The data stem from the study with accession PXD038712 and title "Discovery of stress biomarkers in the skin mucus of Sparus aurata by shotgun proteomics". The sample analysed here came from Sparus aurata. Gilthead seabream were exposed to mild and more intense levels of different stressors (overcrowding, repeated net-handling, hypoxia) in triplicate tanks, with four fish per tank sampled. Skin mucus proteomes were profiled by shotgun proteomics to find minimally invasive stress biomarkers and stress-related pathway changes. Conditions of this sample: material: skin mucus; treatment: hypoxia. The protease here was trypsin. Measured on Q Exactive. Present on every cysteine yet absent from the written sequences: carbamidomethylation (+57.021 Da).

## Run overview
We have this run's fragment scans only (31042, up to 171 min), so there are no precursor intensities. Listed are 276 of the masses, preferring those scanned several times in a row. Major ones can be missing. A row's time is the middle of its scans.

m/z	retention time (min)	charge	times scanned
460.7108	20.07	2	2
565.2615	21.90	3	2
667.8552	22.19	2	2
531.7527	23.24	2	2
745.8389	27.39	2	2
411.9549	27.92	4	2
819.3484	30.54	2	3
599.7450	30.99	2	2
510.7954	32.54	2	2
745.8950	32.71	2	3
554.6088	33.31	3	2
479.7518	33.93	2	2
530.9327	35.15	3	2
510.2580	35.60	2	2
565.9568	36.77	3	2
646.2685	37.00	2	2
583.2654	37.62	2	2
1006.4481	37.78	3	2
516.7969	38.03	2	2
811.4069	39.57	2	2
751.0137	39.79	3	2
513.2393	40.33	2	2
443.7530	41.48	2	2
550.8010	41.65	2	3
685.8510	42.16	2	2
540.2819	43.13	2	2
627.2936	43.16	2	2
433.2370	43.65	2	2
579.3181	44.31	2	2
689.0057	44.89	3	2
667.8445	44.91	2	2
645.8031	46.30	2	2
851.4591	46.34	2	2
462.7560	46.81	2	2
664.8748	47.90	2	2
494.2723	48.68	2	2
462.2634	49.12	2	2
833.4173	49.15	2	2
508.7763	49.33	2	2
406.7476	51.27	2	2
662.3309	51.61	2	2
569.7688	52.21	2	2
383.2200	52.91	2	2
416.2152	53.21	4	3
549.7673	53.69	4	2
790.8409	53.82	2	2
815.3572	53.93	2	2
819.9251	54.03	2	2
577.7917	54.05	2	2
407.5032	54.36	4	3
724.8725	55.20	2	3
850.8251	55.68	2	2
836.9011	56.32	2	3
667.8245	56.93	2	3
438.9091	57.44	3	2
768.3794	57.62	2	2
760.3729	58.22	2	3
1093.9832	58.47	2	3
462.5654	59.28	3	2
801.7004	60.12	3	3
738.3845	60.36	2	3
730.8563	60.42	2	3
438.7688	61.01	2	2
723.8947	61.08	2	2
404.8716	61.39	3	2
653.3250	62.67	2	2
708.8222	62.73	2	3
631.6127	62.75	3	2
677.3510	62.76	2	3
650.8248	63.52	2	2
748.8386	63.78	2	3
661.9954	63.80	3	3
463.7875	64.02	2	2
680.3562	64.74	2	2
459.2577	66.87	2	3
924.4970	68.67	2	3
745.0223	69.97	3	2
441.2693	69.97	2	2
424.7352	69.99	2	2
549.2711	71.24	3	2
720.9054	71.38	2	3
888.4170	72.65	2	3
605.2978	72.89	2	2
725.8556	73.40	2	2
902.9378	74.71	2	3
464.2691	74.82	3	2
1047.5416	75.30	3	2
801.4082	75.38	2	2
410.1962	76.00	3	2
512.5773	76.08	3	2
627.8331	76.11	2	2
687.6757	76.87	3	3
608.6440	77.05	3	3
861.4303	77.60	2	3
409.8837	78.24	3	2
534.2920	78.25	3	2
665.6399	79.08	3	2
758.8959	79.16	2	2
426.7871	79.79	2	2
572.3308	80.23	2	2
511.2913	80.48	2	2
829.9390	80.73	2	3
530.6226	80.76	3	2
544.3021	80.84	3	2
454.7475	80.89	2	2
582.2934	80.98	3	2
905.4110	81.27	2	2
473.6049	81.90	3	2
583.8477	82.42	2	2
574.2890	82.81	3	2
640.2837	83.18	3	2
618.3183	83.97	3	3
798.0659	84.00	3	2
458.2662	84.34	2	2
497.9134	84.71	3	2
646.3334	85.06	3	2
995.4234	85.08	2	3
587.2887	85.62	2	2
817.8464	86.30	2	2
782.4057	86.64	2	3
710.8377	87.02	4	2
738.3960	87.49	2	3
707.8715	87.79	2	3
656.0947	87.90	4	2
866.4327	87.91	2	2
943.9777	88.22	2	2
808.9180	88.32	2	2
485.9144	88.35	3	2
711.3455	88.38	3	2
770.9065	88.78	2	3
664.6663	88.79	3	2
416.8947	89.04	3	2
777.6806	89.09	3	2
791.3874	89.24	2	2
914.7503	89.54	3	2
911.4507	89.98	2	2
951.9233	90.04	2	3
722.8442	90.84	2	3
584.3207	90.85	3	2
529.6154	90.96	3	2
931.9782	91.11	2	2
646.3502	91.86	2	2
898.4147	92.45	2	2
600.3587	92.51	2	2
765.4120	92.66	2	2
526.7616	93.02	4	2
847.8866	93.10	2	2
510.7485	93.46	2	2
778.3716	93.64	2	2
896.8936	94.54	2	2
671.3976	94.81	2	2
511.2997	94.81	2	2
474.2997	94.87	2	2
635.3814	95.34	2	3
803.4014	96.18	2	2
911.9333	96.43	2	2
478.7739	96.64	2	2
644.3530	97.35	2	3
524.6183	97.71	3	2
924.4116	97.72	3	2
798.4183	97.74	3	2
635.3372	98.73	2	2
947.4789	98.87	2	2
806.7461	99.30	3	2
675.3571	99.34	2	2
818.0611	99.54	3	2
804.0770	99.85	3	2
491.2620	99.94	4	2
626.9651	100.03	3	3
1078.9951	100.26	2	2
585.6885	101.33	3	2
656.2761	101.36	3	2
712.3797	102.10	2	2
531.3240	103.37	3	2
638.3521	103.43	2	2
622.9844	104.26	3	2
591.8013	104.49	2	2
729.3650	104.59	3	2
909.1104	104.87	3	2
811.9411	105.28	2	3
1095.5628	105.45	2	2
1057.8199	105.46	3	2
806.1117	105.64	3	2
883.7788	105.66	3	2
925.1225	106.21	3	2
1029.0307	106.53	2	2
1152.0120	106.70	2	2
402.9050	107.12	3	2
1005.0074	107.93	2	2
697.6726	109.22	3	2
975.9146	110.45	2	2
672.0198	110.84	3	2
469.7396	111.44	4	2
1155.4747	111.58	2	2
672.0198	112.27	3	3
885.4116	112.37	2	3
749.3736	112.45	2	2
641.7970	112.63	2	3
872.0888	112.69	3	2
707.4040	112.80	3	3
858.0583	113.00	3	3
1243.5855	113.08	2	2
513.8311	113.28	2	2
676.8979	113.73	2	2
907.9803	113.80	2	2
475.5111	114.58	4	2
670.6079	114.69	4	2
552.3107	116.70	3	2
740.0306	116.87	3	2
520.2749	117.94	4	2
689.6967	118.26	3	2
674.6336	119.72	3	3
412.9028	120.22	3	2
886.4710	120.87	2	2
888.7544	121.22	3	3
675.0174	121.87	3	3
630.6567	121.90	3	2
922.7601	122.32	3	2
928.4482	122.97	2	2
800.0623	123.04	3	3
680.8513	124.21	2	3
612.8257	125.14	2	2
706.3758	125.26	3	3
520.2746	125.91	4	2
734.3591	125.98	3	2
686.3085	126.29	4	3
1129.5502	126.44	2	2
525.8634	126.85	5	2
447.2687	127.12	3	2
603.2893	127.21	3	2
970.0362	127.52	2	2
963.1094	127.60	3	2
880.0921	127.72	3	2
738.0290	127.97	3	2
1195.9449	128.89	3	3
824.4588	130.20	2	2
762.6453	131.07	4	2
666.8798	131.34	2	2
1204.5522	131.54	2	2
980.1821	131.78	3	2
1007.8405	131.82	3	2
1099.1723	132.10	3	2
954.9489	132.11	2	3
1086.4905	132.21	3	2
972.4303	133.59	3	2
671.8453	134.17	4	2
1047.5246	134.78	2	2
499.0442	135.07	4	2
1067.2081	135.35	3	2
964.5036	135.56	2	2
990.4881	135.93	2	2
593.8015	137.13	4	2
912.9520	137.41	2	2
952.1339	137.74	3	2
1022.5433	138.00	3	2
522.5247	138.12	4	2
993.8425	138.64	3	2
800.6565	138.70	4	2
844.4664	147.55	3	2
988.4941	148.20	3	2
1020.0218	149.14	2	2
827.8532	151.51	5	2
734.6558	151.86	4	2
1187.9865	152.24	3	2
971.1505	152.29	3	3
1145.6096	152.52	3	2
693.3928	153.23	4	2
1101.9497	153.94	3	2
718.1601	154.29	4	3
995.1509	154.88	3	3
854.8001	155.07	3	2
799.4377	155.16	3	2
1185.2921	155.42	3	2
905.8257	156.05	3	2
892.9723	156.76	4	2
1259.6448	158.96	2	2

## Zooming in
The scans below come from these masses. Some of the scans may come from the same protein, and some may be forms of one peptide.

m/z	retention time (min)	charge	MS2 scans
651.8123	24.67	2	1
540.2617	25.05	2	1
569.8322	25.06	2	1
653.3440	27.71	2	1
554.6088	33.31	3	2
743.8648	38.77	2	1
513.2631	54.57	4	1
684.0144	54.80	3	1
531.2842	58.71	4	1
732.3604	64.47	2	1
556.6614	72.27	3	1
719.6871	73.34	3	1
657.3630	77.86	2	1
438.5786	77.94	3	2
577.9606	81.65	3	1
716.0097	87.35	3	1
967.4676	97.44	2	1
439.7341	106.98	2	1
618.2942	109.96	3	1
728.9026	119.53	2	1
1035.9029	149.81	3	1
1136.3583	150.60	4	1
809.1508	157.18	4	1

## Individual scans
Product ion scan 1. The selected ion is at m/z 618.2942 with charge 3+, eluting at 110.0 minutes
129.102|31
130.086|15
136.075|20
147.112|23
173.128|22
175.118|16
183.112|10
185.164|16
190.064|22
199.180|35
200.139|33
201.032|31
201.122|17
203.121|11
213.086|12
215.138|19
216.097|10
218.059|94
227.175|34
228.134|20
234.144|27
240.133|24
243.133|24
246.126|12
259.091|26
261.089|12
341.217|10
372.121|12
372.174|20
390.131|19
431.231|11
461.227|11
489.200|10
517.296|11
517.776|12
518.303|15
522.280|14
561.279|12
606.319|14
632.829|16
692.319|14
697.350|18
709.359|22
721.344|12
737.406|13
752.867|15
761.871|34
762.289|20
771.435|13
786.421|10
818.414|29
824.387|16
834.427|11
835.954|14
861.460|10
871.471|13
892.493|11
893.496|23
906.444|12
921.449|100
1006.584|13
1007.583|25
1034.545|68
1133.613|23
Assigned peaks: 218.059: b2; 1034.545: y9; 761.871: y13++; 129.102: y1-H2O; 818.414: y14++; 234.144: y2; 259.091: int EE; 243.133: int IE; 147.112: y1; 1133.613: y10; 190.064: a2; 173.128: int LS-CO; 372.174: int IEE; 215.138: int IE-CO; 390.131: int EEM; 697.350: y12++; 201.122: int LS; 632.829: y11++; 130.086: y1-NH3; 752.867: y13-H2O++; 606.319: y5; 372.121: int EEM-H2O; 721.344: y6; 517.776: y9++; 261.089: int EM; 834.427: y7; 431.231: int MVLS; 489.200: int EEMV; 183.112: int LS-H2O
Top candidate: GCIEEMVLSIDRSESK
Match probability: 90%
Lower-ranked matches: none

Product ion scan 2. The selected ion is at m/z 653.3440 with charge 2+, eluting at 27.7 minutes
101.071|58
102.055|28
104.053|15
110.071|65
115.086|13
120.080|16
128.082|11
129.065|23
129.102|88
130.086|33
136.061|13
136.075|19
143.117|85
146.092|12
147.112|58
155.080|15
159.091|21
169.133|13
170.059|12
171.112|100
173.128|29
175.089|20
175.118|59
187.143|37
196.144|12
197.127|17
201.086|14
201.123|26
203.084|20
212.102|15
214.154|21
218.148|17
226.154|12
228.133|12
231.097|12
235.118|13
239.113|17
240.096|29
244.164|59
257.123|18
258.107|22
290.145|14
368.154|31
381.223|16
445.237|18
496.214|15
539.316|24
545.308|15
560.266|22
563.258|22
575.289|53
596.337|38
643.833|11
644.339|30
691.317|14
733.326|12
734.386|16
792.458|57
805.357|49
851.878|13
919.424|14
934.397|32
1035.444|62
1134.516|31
Assigned peaks: 129.102: y1-H2O; 244.164: y2; 147.112: y1; 101.071: a1; 792.458: y8; 596.337: y6; 130.086: y1-NH3; 368.154: b3-NH3; 644.339: precursor-H2O++; 240.096: b2-NH3; 102.055: E immonium; 539.316: y5; 257.123: b2; 239.113: b2-H2O; 496.214: b4-H2O; 226.154: y2-H2O
Top candidate: QQQEPVGPPTPK
Match probability: 99%
Lower-ranked matches: none
Probable co-eluting peptide: AVVTENQCIDR [z=2] - 171.112: b2; 175.118: y1; 290.145: y2; 563.258: y4; 691.317: y5; 805.357: y6; 934.397: y7; 1035.444: y8; 1134.516: y9

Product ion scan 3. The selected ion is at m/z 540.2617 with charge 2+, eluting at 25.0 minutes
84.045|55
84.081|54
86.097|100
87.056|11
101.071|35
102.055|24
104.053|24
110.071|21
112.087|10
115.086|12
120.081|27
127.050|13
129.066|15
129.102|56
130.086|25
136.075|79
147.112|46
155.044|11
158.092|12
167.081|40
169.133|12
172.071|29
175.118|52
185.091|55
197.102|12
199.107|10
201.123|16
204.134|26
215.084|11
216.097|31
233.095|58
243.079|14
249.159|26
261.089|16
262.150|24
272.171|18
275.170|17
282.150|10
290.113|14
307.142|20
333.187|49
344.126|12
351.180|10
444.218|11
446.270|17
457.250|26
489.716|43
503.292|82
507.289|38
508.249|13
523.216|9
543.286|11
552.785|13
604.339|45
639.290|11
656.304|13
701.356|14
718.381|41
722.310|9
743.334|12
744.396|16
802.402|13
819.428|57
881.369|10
Assigned peaks: 86.097: L/I immonium; 503.292: y5; 233.095: a2; 819.428: y8; 84.045: E-H2O immonium; 175.118: y1; 333.187: y3; 604.339: y6; 718.381: y7; 102.055: a1; 262.150: y2; 104.053: M immonium; 446.270: y4; 261.089: b2; 701.356: y7-NH3; 243.079: b2-H2O; 802.402: y8-NH3; 158.092: y1-NH3; 344.126: b3-H2O; 87.056: N immonium; 112.087: R-NH3 immonium; 351.180: y7-NH3++
Top candidate: EMTNTGLASR
Match probability: 99%
Lower-ranked matches: none

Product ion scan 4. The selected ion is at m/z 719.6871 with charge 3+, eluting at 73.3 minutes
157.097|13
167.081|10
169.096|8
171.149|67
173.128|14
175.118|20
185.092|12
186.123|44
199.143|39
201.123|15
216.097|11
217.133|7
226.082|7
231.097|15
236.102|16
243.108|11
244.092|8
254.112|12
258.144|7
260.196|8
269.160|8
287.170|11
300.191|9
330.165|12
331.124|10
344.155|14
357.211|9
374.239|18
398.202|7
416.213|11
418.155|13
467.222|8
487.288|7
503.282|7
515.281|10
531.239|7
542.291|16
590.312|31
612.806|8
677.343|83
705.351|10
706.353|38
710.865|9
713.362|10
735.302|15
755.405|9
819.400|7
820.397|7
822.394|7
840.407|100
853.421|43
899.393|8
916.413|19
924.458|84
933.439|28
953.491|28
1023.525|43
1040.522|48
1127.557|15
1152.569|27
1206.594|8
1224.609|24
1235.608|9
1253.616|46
Assigned peaks: 840.407: y7; 677.343: y6; 171.149: a2; 1040.522: y9; 199.143: b2; 590.312: y5; 933.439: b8; 953.491: y8; 1224.609: y11; 916.413: b8-NH3; 374.239: y3; 542.291: b5; 1127.557: y10; 201.123: int VT; 344.155: int TNQ; 173.128: int VT-CO; 157.097: int PS-CO; 418.155: int SSEN; 185.092: int PS; 243.108: int NQ; 216.097: int TN; 167.081: int PS-H2O; 705.351: b6; 331.124: int SEN; 357.211: y3-NH3; 300.191: b3; 612.806: y11++; 1206.594: y11-H2O; 260.196: y2; 244.092: int EN; 820.397: b7 isotope; 503.282: y4; 819.400: b7; 822.394: y7-H2O; 226.082: int EN-H2O
Top candidate: VVTNQYNNPSSLYSSENIK
Match probability: 99%
Lower-ranked matches: none
Probable co-eluting peptide: GKTEVAFGTMLER [z=2] - 175.118: y1; 186.123: b2; 287.170: b3; 416.213: b4; 515.281: b5; 706.353: y6; 853.421: y7; 924.458: y8; 1023.525: y9; 1152.569: y10; 1253.616: y11

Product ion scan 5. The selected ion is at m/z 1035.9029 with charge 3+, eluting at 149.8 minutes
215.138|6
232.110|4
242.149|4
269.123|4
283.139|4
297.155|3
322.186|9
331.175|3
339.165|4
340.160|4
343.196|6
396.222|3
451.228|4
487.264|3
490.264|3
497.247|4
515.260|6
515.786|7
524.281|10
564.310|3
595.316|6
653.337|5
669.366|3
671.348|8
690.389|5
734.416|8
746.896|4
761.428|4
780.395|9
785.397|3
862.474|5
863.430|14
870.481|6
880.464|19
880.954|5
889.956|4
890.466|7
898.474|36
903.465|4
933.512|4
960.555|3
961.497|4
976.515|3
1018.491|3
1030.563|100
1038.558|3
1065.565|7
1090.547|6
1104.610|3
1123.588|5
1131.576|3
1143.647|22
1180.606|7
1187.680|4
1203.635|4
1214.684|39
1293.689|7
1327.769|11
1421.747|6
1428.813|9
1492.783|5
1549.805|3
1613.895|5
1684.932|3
Assigned peaks: 1030.563: y9; 1214.684: y11; 898.474: b11; 1143.647: y10; 880.464: b11-H2O; 1327.769: y12; 524.281: int PGAGLQ; 322.186: y2; 1428.813: y13; 671.348: b8; 734.416: y6; 1293.689: b16; 515.786: y9++; 1180.606: b15; 215.138: int TI; 870.481: a11; 515.260: b6; 343.196: int QTI; 1421.747: b17; 1492.783: b18; 862.474: y7; 1123.588: b14; 653.337: b8-H2O; 1613.895: y15; 497.247: b6-H2O; 451.228: y3; 933.512: y8; 242.149: int LQ; 283.139: int PGAG; 785.397: b10; 1104.610: y22++; 297.155: int PAQ; 564.310: y4; 487.264: a6; 1684.932: y16; 396.222: int PGAGL; 1549.805: b19
Top candidate: GPGFGVGVGGIPGAGLQAGQTIALPAQGLIEFR
Match probability: 98%
Lower-ranked matches: none

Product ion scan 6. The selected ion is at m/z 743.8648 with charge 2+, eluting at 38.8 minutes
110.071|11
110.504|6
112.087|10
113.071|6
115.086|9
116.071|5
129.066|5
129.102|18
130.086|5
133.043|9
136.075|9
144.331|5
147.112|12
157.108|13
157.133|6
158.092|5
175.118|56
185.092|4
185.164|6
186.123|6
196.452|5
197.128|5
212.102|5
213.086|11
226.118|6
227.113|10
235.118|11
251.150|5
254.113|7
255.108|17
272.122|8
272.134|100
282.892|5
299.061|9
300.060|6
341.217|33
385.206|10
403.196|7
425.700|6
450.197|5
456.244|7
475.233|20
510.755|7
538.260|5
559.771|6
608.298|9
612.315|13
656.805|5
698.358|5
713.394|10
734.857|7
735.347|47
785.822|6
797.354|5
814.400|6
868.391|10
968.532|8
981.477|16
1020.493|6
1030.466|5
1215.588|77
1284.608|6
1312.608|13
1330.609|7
Assigned peaks: 272.134: b2; 1215.588: y10; 175.118: y1; 735.347: precursor-NH3++; 475.233: b8++; 255.108: b2-NH3; 981.477: y8; 157.108: y1-H2O; 1312.608: b11; 110.071: H immonium; 213.086: int DP; 235.118: int PH; 868.391: y7; 112.087: R-NH3 immonium; 136.075: Y immonium; 608.298: y10++; 133.043: C(cam) immonium; 510.755: b9++; 1330.609: y11; 734.857: precursor-H2O++; 1020.493: b9; 1284.608: a11; 425.700: b7++; 559.771: y9++; 797.354: y6; 656.805: b11++; 158.092: y1-NH3; 251.150: int HL; 538.260: y4; 450.197: y3-NH3; 185.092: int DP-CO
Top candidate: RDPHLACVAYER
Match probability: 99%
Lower-ranked matches: none

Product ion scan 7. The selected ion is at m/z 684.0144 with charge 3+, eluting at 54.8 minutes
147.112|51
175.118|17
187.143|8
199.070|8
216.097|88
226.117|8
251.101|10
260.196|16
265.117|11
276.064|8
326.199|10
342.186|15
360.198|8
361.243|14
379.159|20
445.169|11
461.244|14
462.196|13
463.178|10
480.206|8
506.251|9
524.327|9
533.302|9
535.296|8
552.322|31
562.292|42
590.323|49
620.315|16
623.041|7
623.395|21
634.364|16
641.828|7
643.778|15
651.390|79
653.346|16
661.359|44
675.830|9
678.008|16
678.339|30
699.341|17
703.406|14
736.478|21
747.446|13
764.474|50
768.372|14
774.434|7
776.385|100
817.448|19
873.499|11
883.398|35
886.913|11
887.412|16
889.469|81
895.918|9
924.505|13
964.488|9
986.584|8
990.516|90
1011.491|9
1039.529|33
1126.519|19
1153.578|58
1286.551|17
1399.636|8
Assigned peaks: 651.390: b6; 147.112: y1; 764.474: b7; 883.398: y7; 1039.529: b9; 552.322: b5; 678.339: precursor-NH3+++; 736.478: a7; 623.395: a6; 1126.519: y9; 699.341: b12++; 1286.551: y10; 678.008: precursor-H2O+++; 634.364: b6-NH3; 653.346: y5; 887.412: b15-NH3++; 260.196: y2; 342.186: b3; 643.778: y10++; 361.243: y3; 768.372: y6; 924.505: b8; 747.446: b7-NH3; 886.913: b15-H2O++; 326.199: b6++; 1011.491: y8; 506.251: y8++; 895.918: b15++; 524.327: a5; 276.064: int CD; 535.296: b5-NH3; 1399.636: y11; 641.828: b11++
Top candidate: QGRPIVICDKDDYETIK
Match probability: 99%
Lower-ranked matches: none
Probable co-eluting peptide: TNYTLDVTTGQR [z=2] - 175.118: y1; 216.097: b2; 360.198: y3; 379.159: b3; 461.244: y4; 480.206: b4; 562.292: y5; 661.359: y6; 776.385: y7; 889.469: y8; 990.516: y9; 1153.578: y10

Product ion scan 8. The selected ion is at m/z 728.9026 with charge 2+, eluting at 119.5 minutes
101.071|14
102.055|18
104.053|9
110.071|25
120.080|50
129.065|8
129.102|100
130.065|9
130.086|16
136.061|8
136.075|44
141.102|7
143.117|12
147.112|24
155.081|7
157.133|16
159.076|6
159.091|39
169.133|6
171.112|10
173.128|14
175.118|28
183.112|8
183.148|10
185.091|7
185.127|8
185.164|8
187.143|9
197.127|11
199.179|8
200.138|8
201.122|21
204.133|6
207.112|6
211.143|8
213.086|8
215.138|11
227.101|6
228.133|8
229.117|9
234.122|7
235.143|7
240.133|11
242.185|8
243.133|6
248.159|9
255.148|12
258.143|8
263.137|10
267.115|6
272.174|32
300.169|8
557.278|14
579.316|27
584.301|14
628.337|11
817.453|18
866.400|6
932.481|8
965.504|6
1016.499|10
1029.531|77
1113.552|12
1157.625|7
Assigned peaks: 1029.531: y9; 120.080: F immonium; 159.091: W immonium; 272.174: a2; 175.118: y1; 579.316: y10++; 817.453: y7; 300.169: b2; 932.481: y8; 1157.625: y10
Top candidate: WLKPDGLIFPDR
Match probability: 90%
Lower-ranked matches: none

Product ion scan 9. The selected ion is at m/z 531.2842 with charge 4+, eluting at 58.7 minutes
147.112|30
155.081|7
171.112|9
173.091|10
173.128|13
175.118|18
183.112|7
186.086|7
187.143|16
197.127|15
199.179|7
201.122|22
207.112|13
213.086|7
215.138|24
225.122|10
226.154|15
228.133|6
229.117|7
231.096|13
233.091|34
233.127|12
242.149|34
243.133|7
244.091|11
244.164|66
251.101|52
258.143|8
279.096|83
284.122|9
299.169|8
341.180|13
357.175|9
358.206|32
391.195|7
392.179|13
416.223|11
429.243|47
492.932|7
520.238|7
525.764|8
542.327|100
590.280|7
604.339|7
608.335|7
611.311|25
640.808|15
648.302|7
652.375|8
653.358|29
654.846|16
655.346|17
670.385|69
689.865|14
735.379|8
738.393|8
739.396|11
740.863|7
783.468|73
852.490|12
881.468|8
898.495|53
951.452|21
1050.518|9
Assigned peaks: 147.112: y1; 611.311: y5; 655.346: y11++ isotope; 654.846: y11++; 207.112: y3++; 852.490: y7; 173.091: b2; 284.122: b3-H2O; 258.143: y2-H2O; 155.081: b2-H2O
Top candidate: ATELGQTLNENVIKPTHEK
Match probability: 90%
Lower-ranked matches: none

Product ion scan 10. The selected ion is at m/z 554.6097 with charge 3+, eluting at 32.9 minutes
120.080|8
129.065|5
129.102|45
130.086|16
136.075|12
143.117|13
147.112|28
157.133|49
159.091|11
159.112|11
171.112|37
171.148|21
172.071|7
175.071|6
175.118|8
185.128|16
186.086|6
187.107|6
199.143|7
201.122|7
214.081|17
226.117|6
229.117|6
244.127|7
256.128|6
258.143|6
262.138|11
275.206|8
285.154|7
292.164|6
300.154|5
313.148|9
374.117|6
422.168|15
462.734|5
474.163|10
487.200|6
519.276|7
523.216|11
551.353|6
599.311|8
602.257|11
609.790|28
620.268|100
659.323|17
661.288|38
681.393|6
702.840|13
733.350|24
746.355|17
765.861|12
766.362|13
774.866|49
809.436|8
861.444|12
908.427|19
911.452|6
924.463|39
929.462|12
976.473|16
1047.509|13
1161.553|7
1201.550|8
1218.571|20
Assigned peaks: 620.268: y5; 774.866: y15++; 129.102: y1-H2O; 171.112: b2; 147.112: y1; 609.790: y11++; 733.350: y6; 1218.571: y11; 659.323: y12++; 746.355: y14++; 130.086: y1-NH3; 976.473: y8; 422.168: y3; 766.362: y15-H2O++ isotope; 1047.509: y9; 702.840: y13++; 143.117: a2; 765.861: y15-H2O++; 929.462: b10; 861.444: y7; 523.216: y4; 602.257: y5-H2O; 159.112: int SV-CO; 262.138: y2; 474.163: int PTCD; 1201.550: y11-NH3; 1161.553: y10; 172.071: int GN; 244.127: y2-H2O; 187.107: int SV; 911.452: b10-H2O; 175.071: int SS; 186.086: int NA; 258.143: b3
Top candidate: IGSSVGNADKLPTCDK
Match probability: 99%
Lower-ranked matches: none

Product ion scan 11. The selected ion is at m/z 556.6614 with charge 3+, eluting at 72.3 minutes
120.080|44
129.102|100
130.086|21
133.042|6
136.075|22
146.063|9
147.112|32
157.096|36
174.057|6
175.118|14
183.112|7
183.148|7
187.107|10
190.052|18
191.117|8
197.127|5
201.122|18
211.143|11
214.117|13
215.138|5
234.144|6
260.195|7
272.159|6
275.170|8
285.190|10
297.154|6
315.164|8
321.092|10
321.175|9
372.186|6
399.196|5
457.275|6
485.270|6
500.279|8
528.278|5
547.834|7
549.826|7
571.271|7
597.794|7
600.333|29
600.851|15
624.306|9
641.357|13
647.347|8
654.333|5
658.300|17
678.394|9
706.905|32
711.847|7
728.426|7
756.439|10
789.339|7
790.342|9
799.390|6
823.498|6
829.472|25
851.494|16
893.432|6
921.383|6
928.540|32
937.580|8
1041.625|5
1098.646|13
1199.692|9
Assigned peaks: 129.102: a2; 157.096: b2; 147.112: y1; 928.540: y9; 706.905: y15++; 600.333: y6; 829.472: y8; 130.086: y1-NH3; 201.122: y2-NH3; 214.117: int VGG; 1098.646: y11; 756.439: y16++; 1199.692: y12; 678.394: y14++; 315.164: int GGVT; 275.170: y3; 728.426: y7; 549.826: y11++; 485.270: y5-H2O; 272.159: int TGI; 197.127: int PV; 1041.625: y10
Top candidate: GVVGGVTGIVTKPVEGAK
Match probability: 99%
Lower-ranked matches: none

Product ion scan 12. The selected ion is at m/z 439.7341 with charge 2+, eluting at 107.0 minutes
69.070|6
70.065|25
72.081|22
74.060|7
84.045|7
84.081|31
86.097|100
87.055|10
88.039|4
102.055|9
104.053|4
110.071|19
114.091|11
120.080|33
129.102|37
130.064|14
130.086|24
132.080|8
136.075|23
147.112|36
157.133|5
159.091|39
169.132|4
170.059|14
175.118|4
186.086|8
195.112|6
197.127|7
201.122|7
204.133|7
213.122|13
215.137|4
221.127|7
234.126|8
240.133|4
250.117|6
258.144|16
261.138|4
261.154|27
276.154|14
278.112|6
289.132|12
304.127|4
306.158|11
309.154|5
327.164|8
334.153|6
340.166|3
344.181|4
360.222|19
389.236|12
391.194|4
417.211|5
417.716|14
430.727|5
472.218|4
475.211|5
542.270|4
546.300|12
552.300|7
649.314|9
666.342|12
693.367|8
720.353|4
Assigned peaks: 86.097: L/I immonium; 129.102: y1-H2O; 147.112: y1; 84.081: K-NH3 immonium; 130.086: y1-NH3; 258.144: y2-H2O; 276.154: y2; 389.236: y3; 102.055: E immonium; 84.045: E-H2O immonium; 74.060: a1; 197.127: b2-H2O; 430.727: precursor-H2O++; 104.053: M immonium; 472.218: b4-H2O; 215.137: b2
Top candidate: TIQM(ox)LEK
Match probability: 20%
Lower-ranked matches: TLQM(ox)LEK (prob. 20%); anything else (prob. 60%)

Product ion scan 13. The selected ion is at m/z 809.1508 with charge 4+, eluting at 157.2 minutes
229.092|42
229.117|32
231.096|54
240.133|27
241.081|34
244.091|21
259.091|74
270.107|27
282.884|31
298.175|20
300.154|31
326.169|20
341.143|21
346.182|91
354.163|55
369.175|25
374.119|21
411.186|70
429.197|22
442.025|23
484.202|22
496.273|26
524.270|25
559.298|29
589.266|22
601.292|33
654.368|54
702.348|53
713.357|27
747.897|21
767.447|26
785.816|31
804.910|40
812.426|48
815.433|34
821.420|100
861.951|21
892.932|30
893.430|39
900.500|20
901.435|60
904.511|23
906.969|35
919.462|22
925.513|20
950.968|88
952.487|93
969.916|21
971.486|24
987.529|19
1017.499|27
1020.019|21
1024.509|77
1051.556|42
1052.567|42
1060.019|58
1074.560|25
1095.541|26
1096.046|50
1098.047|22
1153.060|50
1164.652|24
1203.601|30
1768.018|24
Assigned peaks: 821.420: y14++; 952.487: y8; 346.182: y3; 950.968: y16++; 1024.509: y17++; 259.091: b2; 411.186: b4-H2O; 901.435: y15++; 1060.019: y18++; 354.163: b3-H2O; 231.096: a2; 702.348: y6; 1096.046: y19++ isotope; 1153.060: y20++; 812.426: y14-H2O++; 1052.567: y9 isotope; 1051.556: y9; 893.430: y15-NH3++ isotope; 241.081: b2-H2O; 815.433: y7; 601.292: y15+++; 300.154: int ELG; 892.932: y15-NH3++; 1095.541: y19++; 524.270: b5-H2O; 1164.652: y10; 429.197: b4; 589.266: y5; 244.091: int NE; 341.143: int PNE
Top candidate: EELGIEGTVDAAFVCPNEHIVHIIQDGNR picked at isotope +1
Match probability: 90%
Lower-ranked matches: none

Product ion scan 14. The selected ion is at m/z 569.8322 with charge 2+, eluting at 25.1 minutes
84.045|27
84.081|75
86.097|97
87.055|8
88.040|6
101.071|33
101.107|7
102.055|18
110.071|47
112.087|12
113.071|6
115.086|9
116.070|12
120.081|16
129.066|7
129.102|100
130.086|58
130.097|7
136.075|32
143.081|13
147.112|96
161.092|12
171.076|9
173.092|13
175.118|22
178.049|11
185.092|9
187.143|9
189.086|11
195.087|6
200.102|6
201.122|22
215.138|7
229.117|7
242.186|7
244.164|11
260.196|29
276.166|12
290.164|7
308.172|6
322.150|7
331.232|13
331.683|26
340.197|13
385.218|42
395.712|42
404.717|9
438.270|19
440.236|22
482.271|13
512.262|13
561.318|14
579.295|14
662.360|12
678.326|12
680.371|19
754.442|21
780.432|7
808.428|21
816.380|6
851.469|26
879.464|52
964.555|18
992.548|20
Assigned peaks: 129.102: y1-H2O; 86.097: L/I immonium; 147.112: y1; 84.081: K-NH3 immonium; 130.086: y1-NH3; 879.464: b8; 385.218: b3; 395.712: b7-H2O++; 101.071: Q immonium; 260.196: y2; 84.045: E-H2O immonium; 851.469: a8; 331.683: b6-H2O++; 440.236: b8++; 201.122: int VE-CO; 808.428: b7; 754.442: y7; 992.548: b9; 680.371: b6; 102.055: E immonium; 964.555: a9; 561.318: precursor-NH3++; 331.232: y3; 482.271: b4; 112.087: R-NH3 immonium; 662.360: b6-H2O; 404.717: b7++; 229.117: int VE; 242.186: y2-H2O; 290.164: b5++; 780.432: a7; 101.107: K immonium; 200.102: int QA
Top candidate: RVEPPTQALK
Match probability: 99%
Lower-ranked matches: none

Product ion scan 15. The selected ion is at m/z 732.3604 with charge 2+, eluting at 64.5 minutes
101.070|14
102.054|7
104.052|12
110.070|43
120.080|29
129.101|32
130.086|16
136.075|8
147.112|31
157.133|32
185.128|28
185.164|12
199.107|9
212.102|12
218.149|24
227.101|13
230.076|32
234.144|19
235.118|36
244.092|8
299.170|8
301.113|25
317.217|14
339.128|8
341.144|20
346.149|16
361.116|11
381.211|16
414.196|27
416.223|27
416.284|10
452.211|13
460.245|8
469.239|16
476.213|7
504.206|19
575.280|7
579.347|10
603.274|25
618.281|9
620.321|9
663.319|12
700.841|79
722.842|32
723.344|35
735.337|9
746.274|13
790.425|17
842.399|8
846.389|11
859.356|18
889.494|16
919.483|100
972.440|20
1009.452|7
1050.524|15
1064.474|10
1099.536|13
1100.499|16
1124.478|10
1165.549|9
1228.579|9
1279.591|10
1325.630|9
Assigned peaks: 919.483: y8; 129.101: y1-H2O; 157.133: a2; 147.112: y1; 185.128: b2; 414.196: b4; 301.113: int AND; 603.274: int PNEYV; 218.149: y2; 341.144: int PNE; 504.206: int PNEY; 130.086: y1-NH3; 1050.524: y9; 317.217: y3; 104.052: M immonium; 361.116: int NDM; 1279.591: y11; 416.284: y4; 579.347: y5; 1165.549: y10; 460.245: y8++; 136.075: Y immonium; 299.170: b3; 102.054: E immonium
Top candidate: LANDMPNEYVVAK
Match probability: 99%
Lower-ranked matches: none

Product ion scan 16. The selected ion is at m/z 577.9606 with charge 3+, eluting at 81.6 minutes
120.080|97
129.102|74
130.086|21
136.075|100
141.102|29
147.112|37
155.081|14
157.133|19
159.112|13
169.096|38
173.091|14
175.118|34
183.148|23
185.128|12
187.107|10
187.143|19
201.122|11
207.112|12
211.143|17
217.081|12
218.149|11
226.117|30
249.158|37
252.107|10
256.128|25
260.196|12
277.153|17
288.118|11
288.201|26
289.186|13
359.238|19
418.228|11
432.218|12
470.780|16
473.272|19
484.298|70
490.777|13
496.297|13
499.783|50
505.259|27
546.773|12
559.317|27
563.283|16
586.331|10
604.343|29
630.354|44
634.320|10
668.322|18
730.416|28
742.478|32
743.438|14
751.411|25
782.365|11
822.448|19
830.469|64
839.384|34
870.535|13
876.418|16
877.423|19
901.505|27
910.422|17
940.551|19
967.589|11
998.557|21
Assigned peaks: 136.075: Y immonium; 120.080: F immonium; 129.102: y1-H2O; 147.112: y1; 839.384: y8; 604.343: b5; 505.259: y5; 751.411: b6; 130.086: y1-NH3; 822.448: b7; 668.322: y6; 910.422: y9; 289.186: y3; 218.149: y2; 418.228: y4; 288.118: int SEA; 782.365: y7; 201.122: y2-NH3; 586.331: b5-H2O
Top candidate: KFNTLFAAGNYSEAAK
Match probability: 99%
Lower-ranked matches: none

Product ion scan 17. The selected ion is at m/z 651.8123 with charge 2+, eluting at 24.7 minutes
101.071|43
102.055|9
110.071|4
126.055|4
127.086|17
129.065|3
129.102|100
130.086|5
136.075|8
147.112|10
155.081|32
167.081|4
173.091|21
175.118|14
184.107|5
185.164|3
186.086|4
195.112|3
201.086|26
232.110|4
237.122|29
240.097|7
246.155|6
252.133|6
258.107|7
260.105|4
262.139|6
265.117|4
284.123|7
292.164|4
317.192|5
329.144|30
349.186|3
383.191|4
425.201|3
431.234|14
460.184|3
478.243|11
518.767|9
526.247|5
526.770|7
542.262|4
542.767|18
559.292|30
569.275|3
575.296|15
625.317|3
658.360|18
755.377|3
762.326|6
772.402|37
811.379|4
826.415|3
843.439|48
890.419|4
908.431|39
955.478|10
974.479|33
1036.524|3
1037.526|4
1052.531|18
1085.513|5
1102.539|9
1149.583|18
Assigned peaks: 843.439: y8; 101.071: Q immonium; 772.402: y7; 974.479: y9; 329.144: b3; 559.292: y5; 201.086: b2; 173.091: a2; 658.360: y6; 431.234: y4; 175.118: y1; 102.055: E immonium; 1102.539: y10; 246.155: y2; 1085.513: y10-NH3; 317.192: y3; 542.262: y5-NH3; 460.184: b4; 826.415: y8-NH3; 755.377: y7-NH3
Top candidate: AEQMANVQNAAR
Match probability: 99%
Lower-ranked matches: none

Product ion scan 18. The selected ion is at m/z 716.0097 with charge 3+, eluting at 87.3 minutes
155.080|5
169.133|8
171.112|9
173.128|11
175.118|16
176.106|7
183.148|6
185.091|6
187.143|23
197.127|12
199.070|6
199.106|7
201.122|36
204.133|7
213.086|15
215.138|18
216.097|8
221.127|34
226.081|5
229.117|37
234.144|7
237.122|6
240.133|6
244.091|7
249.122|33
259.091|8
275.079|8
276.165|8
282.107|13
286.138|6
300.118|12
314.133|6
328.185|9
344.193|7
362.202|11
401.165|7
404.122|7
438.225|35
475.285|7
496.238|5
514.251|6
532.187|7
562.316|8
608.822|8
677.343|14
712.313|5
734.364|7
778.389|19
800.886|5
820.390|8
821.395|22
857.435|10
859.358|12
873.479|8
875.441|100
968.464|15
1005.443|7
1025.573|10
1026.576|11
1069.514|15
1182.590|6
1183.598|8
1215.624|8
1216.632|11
Assigned peaks: 875.441: y8; 229.117: b2; 201.122: a2; 438.225: y8++; 778.389: y7; 213.086: int PD; 677.343: y6; 282.107: int PDS-H2O; 859.358: b8; 300.118: int PDS; 362.202: y3; 857.435: y8-H2O; 328.185: b3; 171.112: int PT-CO; 216.097: int QS; 259.091: int EE; 562.316: y5; 344.193: y3-H2O; 234.144: y2; 475.285: y4; 401.165: int PTDS; 199.106: int PT; 314.133: int PTD; 514.251: b5; 185.091: int PD-CO; 286.138: int VEG; 496.238: b5-H2O; 712.313: b7-H2O
Top candidate: DLVEGSEEPDSIPTDSIQSK
Match probability: 90%
Lower-ranked matches: none

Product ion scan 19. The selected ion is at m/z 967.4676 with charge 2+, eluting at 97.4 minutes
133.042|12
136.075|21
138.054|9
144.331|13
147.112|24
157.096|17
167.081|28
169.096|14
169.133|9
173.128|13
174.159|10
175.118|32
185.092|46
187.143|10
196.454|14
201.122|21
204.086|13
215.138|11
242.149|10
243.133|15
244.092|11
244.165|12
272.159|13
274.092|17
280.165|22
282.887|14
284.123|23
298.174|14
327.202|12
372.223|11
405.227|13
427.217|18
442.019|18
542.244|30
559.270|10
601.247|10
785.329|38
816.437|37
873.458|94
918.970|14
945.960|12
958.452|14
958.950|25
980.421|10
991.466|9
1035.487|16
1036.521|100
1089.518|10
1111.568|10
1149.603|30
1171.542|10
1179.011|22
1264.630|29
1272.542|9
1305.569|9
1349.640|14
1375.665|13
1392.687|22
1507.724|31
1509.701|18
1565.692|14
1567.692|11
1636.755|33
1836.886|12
Assigned peaks: 1036.521: y9; 873.458: y8; 185.092: b2; 785.329: b7; 816.437: y7; 1636.755: y14; 175.118: y1; 1507.724: y13; 1149.603: y10; 542.244: b5; 1264.630: y11; 167.081: b2-H2O; 958.950: precursor-NH3++; 1392.687: y12; 280.165: b3-H2O; 201.122: int SI; 136.075: Y immonium; 427.217: b4; 157.096: a2; 243.133: int IE; 298.174: b3; 958.452: precursor-H2O++; 405.227: y3; 173.128: int SI-CO; 1375.665: y12-NH3; 1836.886: y16; 244.092: int DQ; 215.138: int IE-CO
Top candidate: PSIEDQDIYGPNTVMVR
Match probability: 99%
Lower-ranked matches: none

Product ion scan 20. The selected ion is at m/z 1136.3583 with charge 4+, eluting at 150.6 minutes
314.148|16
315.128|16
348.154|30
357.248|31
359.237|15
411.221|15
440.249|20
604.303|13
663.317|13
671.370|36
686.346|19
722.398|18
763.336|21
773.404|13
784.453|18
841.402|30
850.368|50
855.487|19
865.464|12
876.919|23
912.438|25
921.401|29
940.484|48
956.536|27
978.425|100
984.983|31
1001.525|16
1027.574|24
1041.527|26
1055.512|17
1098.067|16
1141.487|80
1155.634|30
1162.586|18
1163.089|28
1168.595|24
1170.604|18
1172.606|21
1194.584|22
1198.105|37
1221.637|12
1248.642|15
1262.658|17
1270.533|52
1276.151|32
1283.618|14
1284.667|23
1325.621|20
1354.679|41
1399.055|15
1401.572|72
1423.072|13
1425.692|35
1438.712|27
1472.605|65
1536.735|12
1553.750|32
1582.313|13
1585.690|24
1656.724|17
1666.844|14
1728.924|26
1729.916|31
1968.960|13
Assigned peaks: none made
Top candidate: no peptide assigned

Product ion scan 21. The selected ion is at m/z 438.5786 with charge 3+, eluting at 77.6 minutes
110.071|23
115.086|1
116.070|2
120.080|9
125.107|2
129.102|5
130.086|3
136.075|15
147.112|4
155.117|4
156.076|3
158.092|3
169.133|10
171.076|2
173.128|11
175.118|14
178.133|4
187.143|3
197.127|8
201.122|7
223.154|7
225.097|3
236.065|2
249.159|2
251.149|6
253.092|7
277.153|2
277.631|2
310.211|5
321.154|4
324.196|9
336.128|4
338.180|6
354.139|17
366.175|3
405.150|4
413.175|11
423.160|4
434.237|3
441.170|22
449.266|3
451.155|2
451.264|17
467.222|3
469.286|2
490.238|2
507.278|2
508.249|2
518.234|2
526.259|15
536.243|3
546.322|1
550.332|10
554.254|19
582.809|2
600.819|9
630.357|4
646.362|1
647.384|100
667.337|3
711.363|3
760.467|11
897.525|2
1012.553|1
Assigned peaks: 647.384: y5; 110.071: H immonium; 441.170: int STDH; 554.254: b5; 354.139: int TDH; 451.264: y3; 136.075: Y immonium; 526.259: a5; 175.118: y1; 173.128: a2; 760.467: y6; 550.332: y4; 169.133: int PV-CO; 600.819: y10++; 324.196: y5++; 197.127: int PV; 253.092: int DH; 201.122: b2; 223.154: int HI-CO; 251.149: int HI; 338.180: y2; 310.211: int IPV; 321.154: y2-NH3; 336.128: int TDH-H2O; 630.357: y5-NH3; 225.097: int DH-CO; 536.243: b5-H2O; 467.222: int TDHI; 366.175: int DHI; 434.237: y3-NH3; 158.092: y1-NH3; 667.337: b6; 449.266: y7++; 897.525: y7; 249.159: int LY-CO; 277.153: int LY; 277.631: b5++; 1012.553: y8
Top candidate: LSTDHIPVLYR
Match probability: 99%
Lower-ranked matches: none

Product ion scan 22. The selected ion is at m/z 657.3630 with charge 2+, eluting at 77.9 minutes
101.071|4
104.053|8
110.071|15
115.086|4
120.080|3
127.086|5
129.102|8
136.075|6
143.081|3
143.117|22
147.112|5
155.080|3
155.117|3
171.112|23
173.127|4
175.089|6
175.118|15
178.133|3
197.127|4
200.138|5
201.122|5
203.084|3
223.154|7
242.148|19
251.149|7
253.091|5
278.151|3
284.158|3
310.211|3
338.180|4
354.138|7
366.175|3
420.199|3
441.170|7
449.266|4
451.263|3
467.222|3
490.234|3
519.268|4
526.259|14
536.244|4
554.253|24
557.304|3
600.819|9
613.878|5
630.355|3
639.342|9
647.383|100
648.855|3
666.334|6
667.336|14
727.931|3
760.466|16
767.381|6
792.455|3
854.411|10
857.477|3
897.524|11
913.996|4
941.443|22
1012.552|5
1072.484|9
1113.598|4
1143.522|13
Same neutral mass as scan 21, in a different charge state and at about the same time. Shared peaks include that scan's y2, y3, y5, y6, y7, y7++, y8 and y10++.
Assigned peaks: 647.383: y5; 554.253: b5; 760.466: y6; 110.071: H immonium; 175.118: y1; 526.259: a5; 667.336: b6; 897.524: y7; 639.342: a6; 600.819: y10++; 354.138: int TDH; 251.149: int HI; 223.154: int HI-CO; 441.170: int STDH; 136.075: Y immonium; 201.122: b2; 1012.552: y8; 253.091: int DH; 173.127: a2; 449.266: y7++; 197.127: int PV; 536.244: b5-H2O; 338.180: y2; 1113.598: y9; 557.304: y9++; 630.355: y5-NH3; 451.263: y3; 366.175: int DHI; 284.158: b3-H2O; 467.222: int TDHI; 310.211: int IPV
Top candidate: LSTDHIPVLYR
Match probability: 99%
Lower-ranked matches: none

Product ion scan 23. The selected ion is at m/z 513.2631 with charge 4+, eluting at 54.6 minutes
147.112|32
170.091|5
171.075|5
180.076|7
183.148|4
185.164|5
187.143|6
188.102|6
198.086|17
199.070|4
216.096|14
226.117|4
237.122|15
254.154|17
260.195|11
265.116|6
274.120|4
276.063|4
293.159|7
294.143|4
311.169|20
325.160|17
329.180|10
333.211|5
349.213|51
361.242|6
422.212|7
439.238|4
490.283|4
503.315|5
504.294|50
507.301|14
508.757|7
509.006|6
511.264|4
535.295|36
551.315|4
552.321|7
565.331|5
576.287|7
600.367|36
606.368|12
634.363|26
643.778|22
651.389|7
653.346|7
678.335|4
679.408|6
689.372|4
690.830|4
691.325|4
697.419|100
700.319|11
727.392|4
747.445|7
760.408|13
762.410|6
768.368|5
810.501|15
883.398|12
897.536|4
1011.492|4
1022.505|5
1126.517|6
Same neutral mass as scan 7, in a different charge state and at about the same time. Shared peaks include scan 7's y2, y3, y5, y6, y7, y8, y9 and y10++.
Assigned peaks: 535.295: b5-NH3; 147.112: y1; 634.363: b6-NH3; 643.778: y10++; 325.160: b3-NH3; 883.398: y7; 700.319: y11++; 260.195: y2; 653.346: y5; 552.321: b5; 747.445: b7-NH3; 508.757: precursor-H2O++++; 422.212: b4-NH3; 651.389: b6; 361.242: y3; 509.006: precursor-NH3++++; 1126.517: y9; 768.368: y6; 1022.505: b9-NH3; 490.283: y4; 439.238: b4; 690.830: b12-NH3++; 511.264: b9-H2O++; 1011.492: y8
Top candidate: QGRPIVICDKDDYETIK
Match probability: 99%
Lower-ranked matches: none
Probable co-eluting peptide: QSLPPGLSVK [z=2] - 216.096: b2; 329.180: b3; 333.211: y3; 503.315: y5; 600.367: y6; 697.419: y7; 810.501: y8; 897.536: y9

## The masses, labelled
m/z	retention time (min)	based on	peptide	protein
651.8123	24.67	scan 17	AEQMANVQNAAR	TJP2
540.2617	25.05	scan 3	EMTNTGLASR	TJP2
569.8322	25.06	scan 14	RVEPPTQALK	TOP2B
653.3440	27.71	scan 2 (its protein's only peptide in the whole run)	QQQEPVGPPTPK	High mobility group AT-hook 1a (A0A671WAX0) (rests on one peptide)
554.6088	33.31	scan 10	IGSSVGNADKLPTCDK	PDLIM1
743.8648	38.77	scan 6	RDPHLACVAYER	cltca
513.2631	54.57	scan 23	QGRPIVICDKDDYETIK	GFPT1
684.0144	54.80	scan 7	QGRPIVICDKDDYETIK	GFPT1
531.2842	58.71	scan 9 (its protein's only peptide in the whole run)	ATELGQTLNENVIKPTHEK	ARFGAP1 (rests on one peptide)
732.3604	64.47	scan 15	LANDMPNEYVVAK	TJP2
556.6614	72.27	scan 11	GVVGGVTGIVTKPVEGAK	VPS13C
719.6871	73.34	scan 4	VVTNQYNNPSSLYSSENIK	PDLIM1
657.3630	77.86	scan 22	LSTDHIPVLYR	GFPT1
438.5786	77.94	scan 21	LSTDHIPVLYR	GFPT1
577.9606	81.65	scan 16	KFNTLFAAGNYSEAAK	a variant or close relative of cltca
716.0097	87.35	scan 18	DLVEGSEEPDSIPTDSIQSK	macrod2
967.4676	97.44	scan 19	PSIEDQDIYGPNTVMVR	TJP2
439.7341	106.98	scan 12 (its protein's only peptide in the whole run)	TIQM(ox)LEK (only a guess)	DNAH2, if the peptide is right (rests on one peptide)
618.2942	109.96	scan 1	GCIEEMVLSIDRSESK	PDLIM1
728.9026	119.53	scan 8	WLKPDGLIFPDR	PRMT1
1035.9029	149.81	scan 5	GPGFGVGVGGIPGAGLQAGQTIALPAQGLIEFR	PURB
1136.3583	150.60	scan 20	not assigned	-
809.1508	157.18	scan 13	EELGIEGTVDAAFVCPNEHIVHIIQDGNR picked at isotope +1	hpxb

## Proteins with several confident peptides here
- Scans 1, 4 and 10: 3 peptides of PDZ and LIM domain 1 (elfin) (PDLIM1, A0A671XU00). These scans cover residues 71-86, 133-151 and 240-255 of its 322 residues.
- Scans 3, 15, 17 and 19: 4 peptides of Tight junction protein 2a (zona occludens 2) (TJP2, A0A671XIC6). These scans cover residues 450-459, 623-639, 793-804 and 875-887 of its 1307 residues.
- Scans 6 and 16: 2 peptides of Clathrin heavy chain (cltca, A0A671V0B5) or of its close relatives.
- Scans 7, 21, 22 and 23: 2 peptides of glutamine--fructose-6-phosphate transaminase (isomerizing) (GFPT1, A0A671UJ77). These scans cover residues 217-227 and 614-630 of its 682 residues.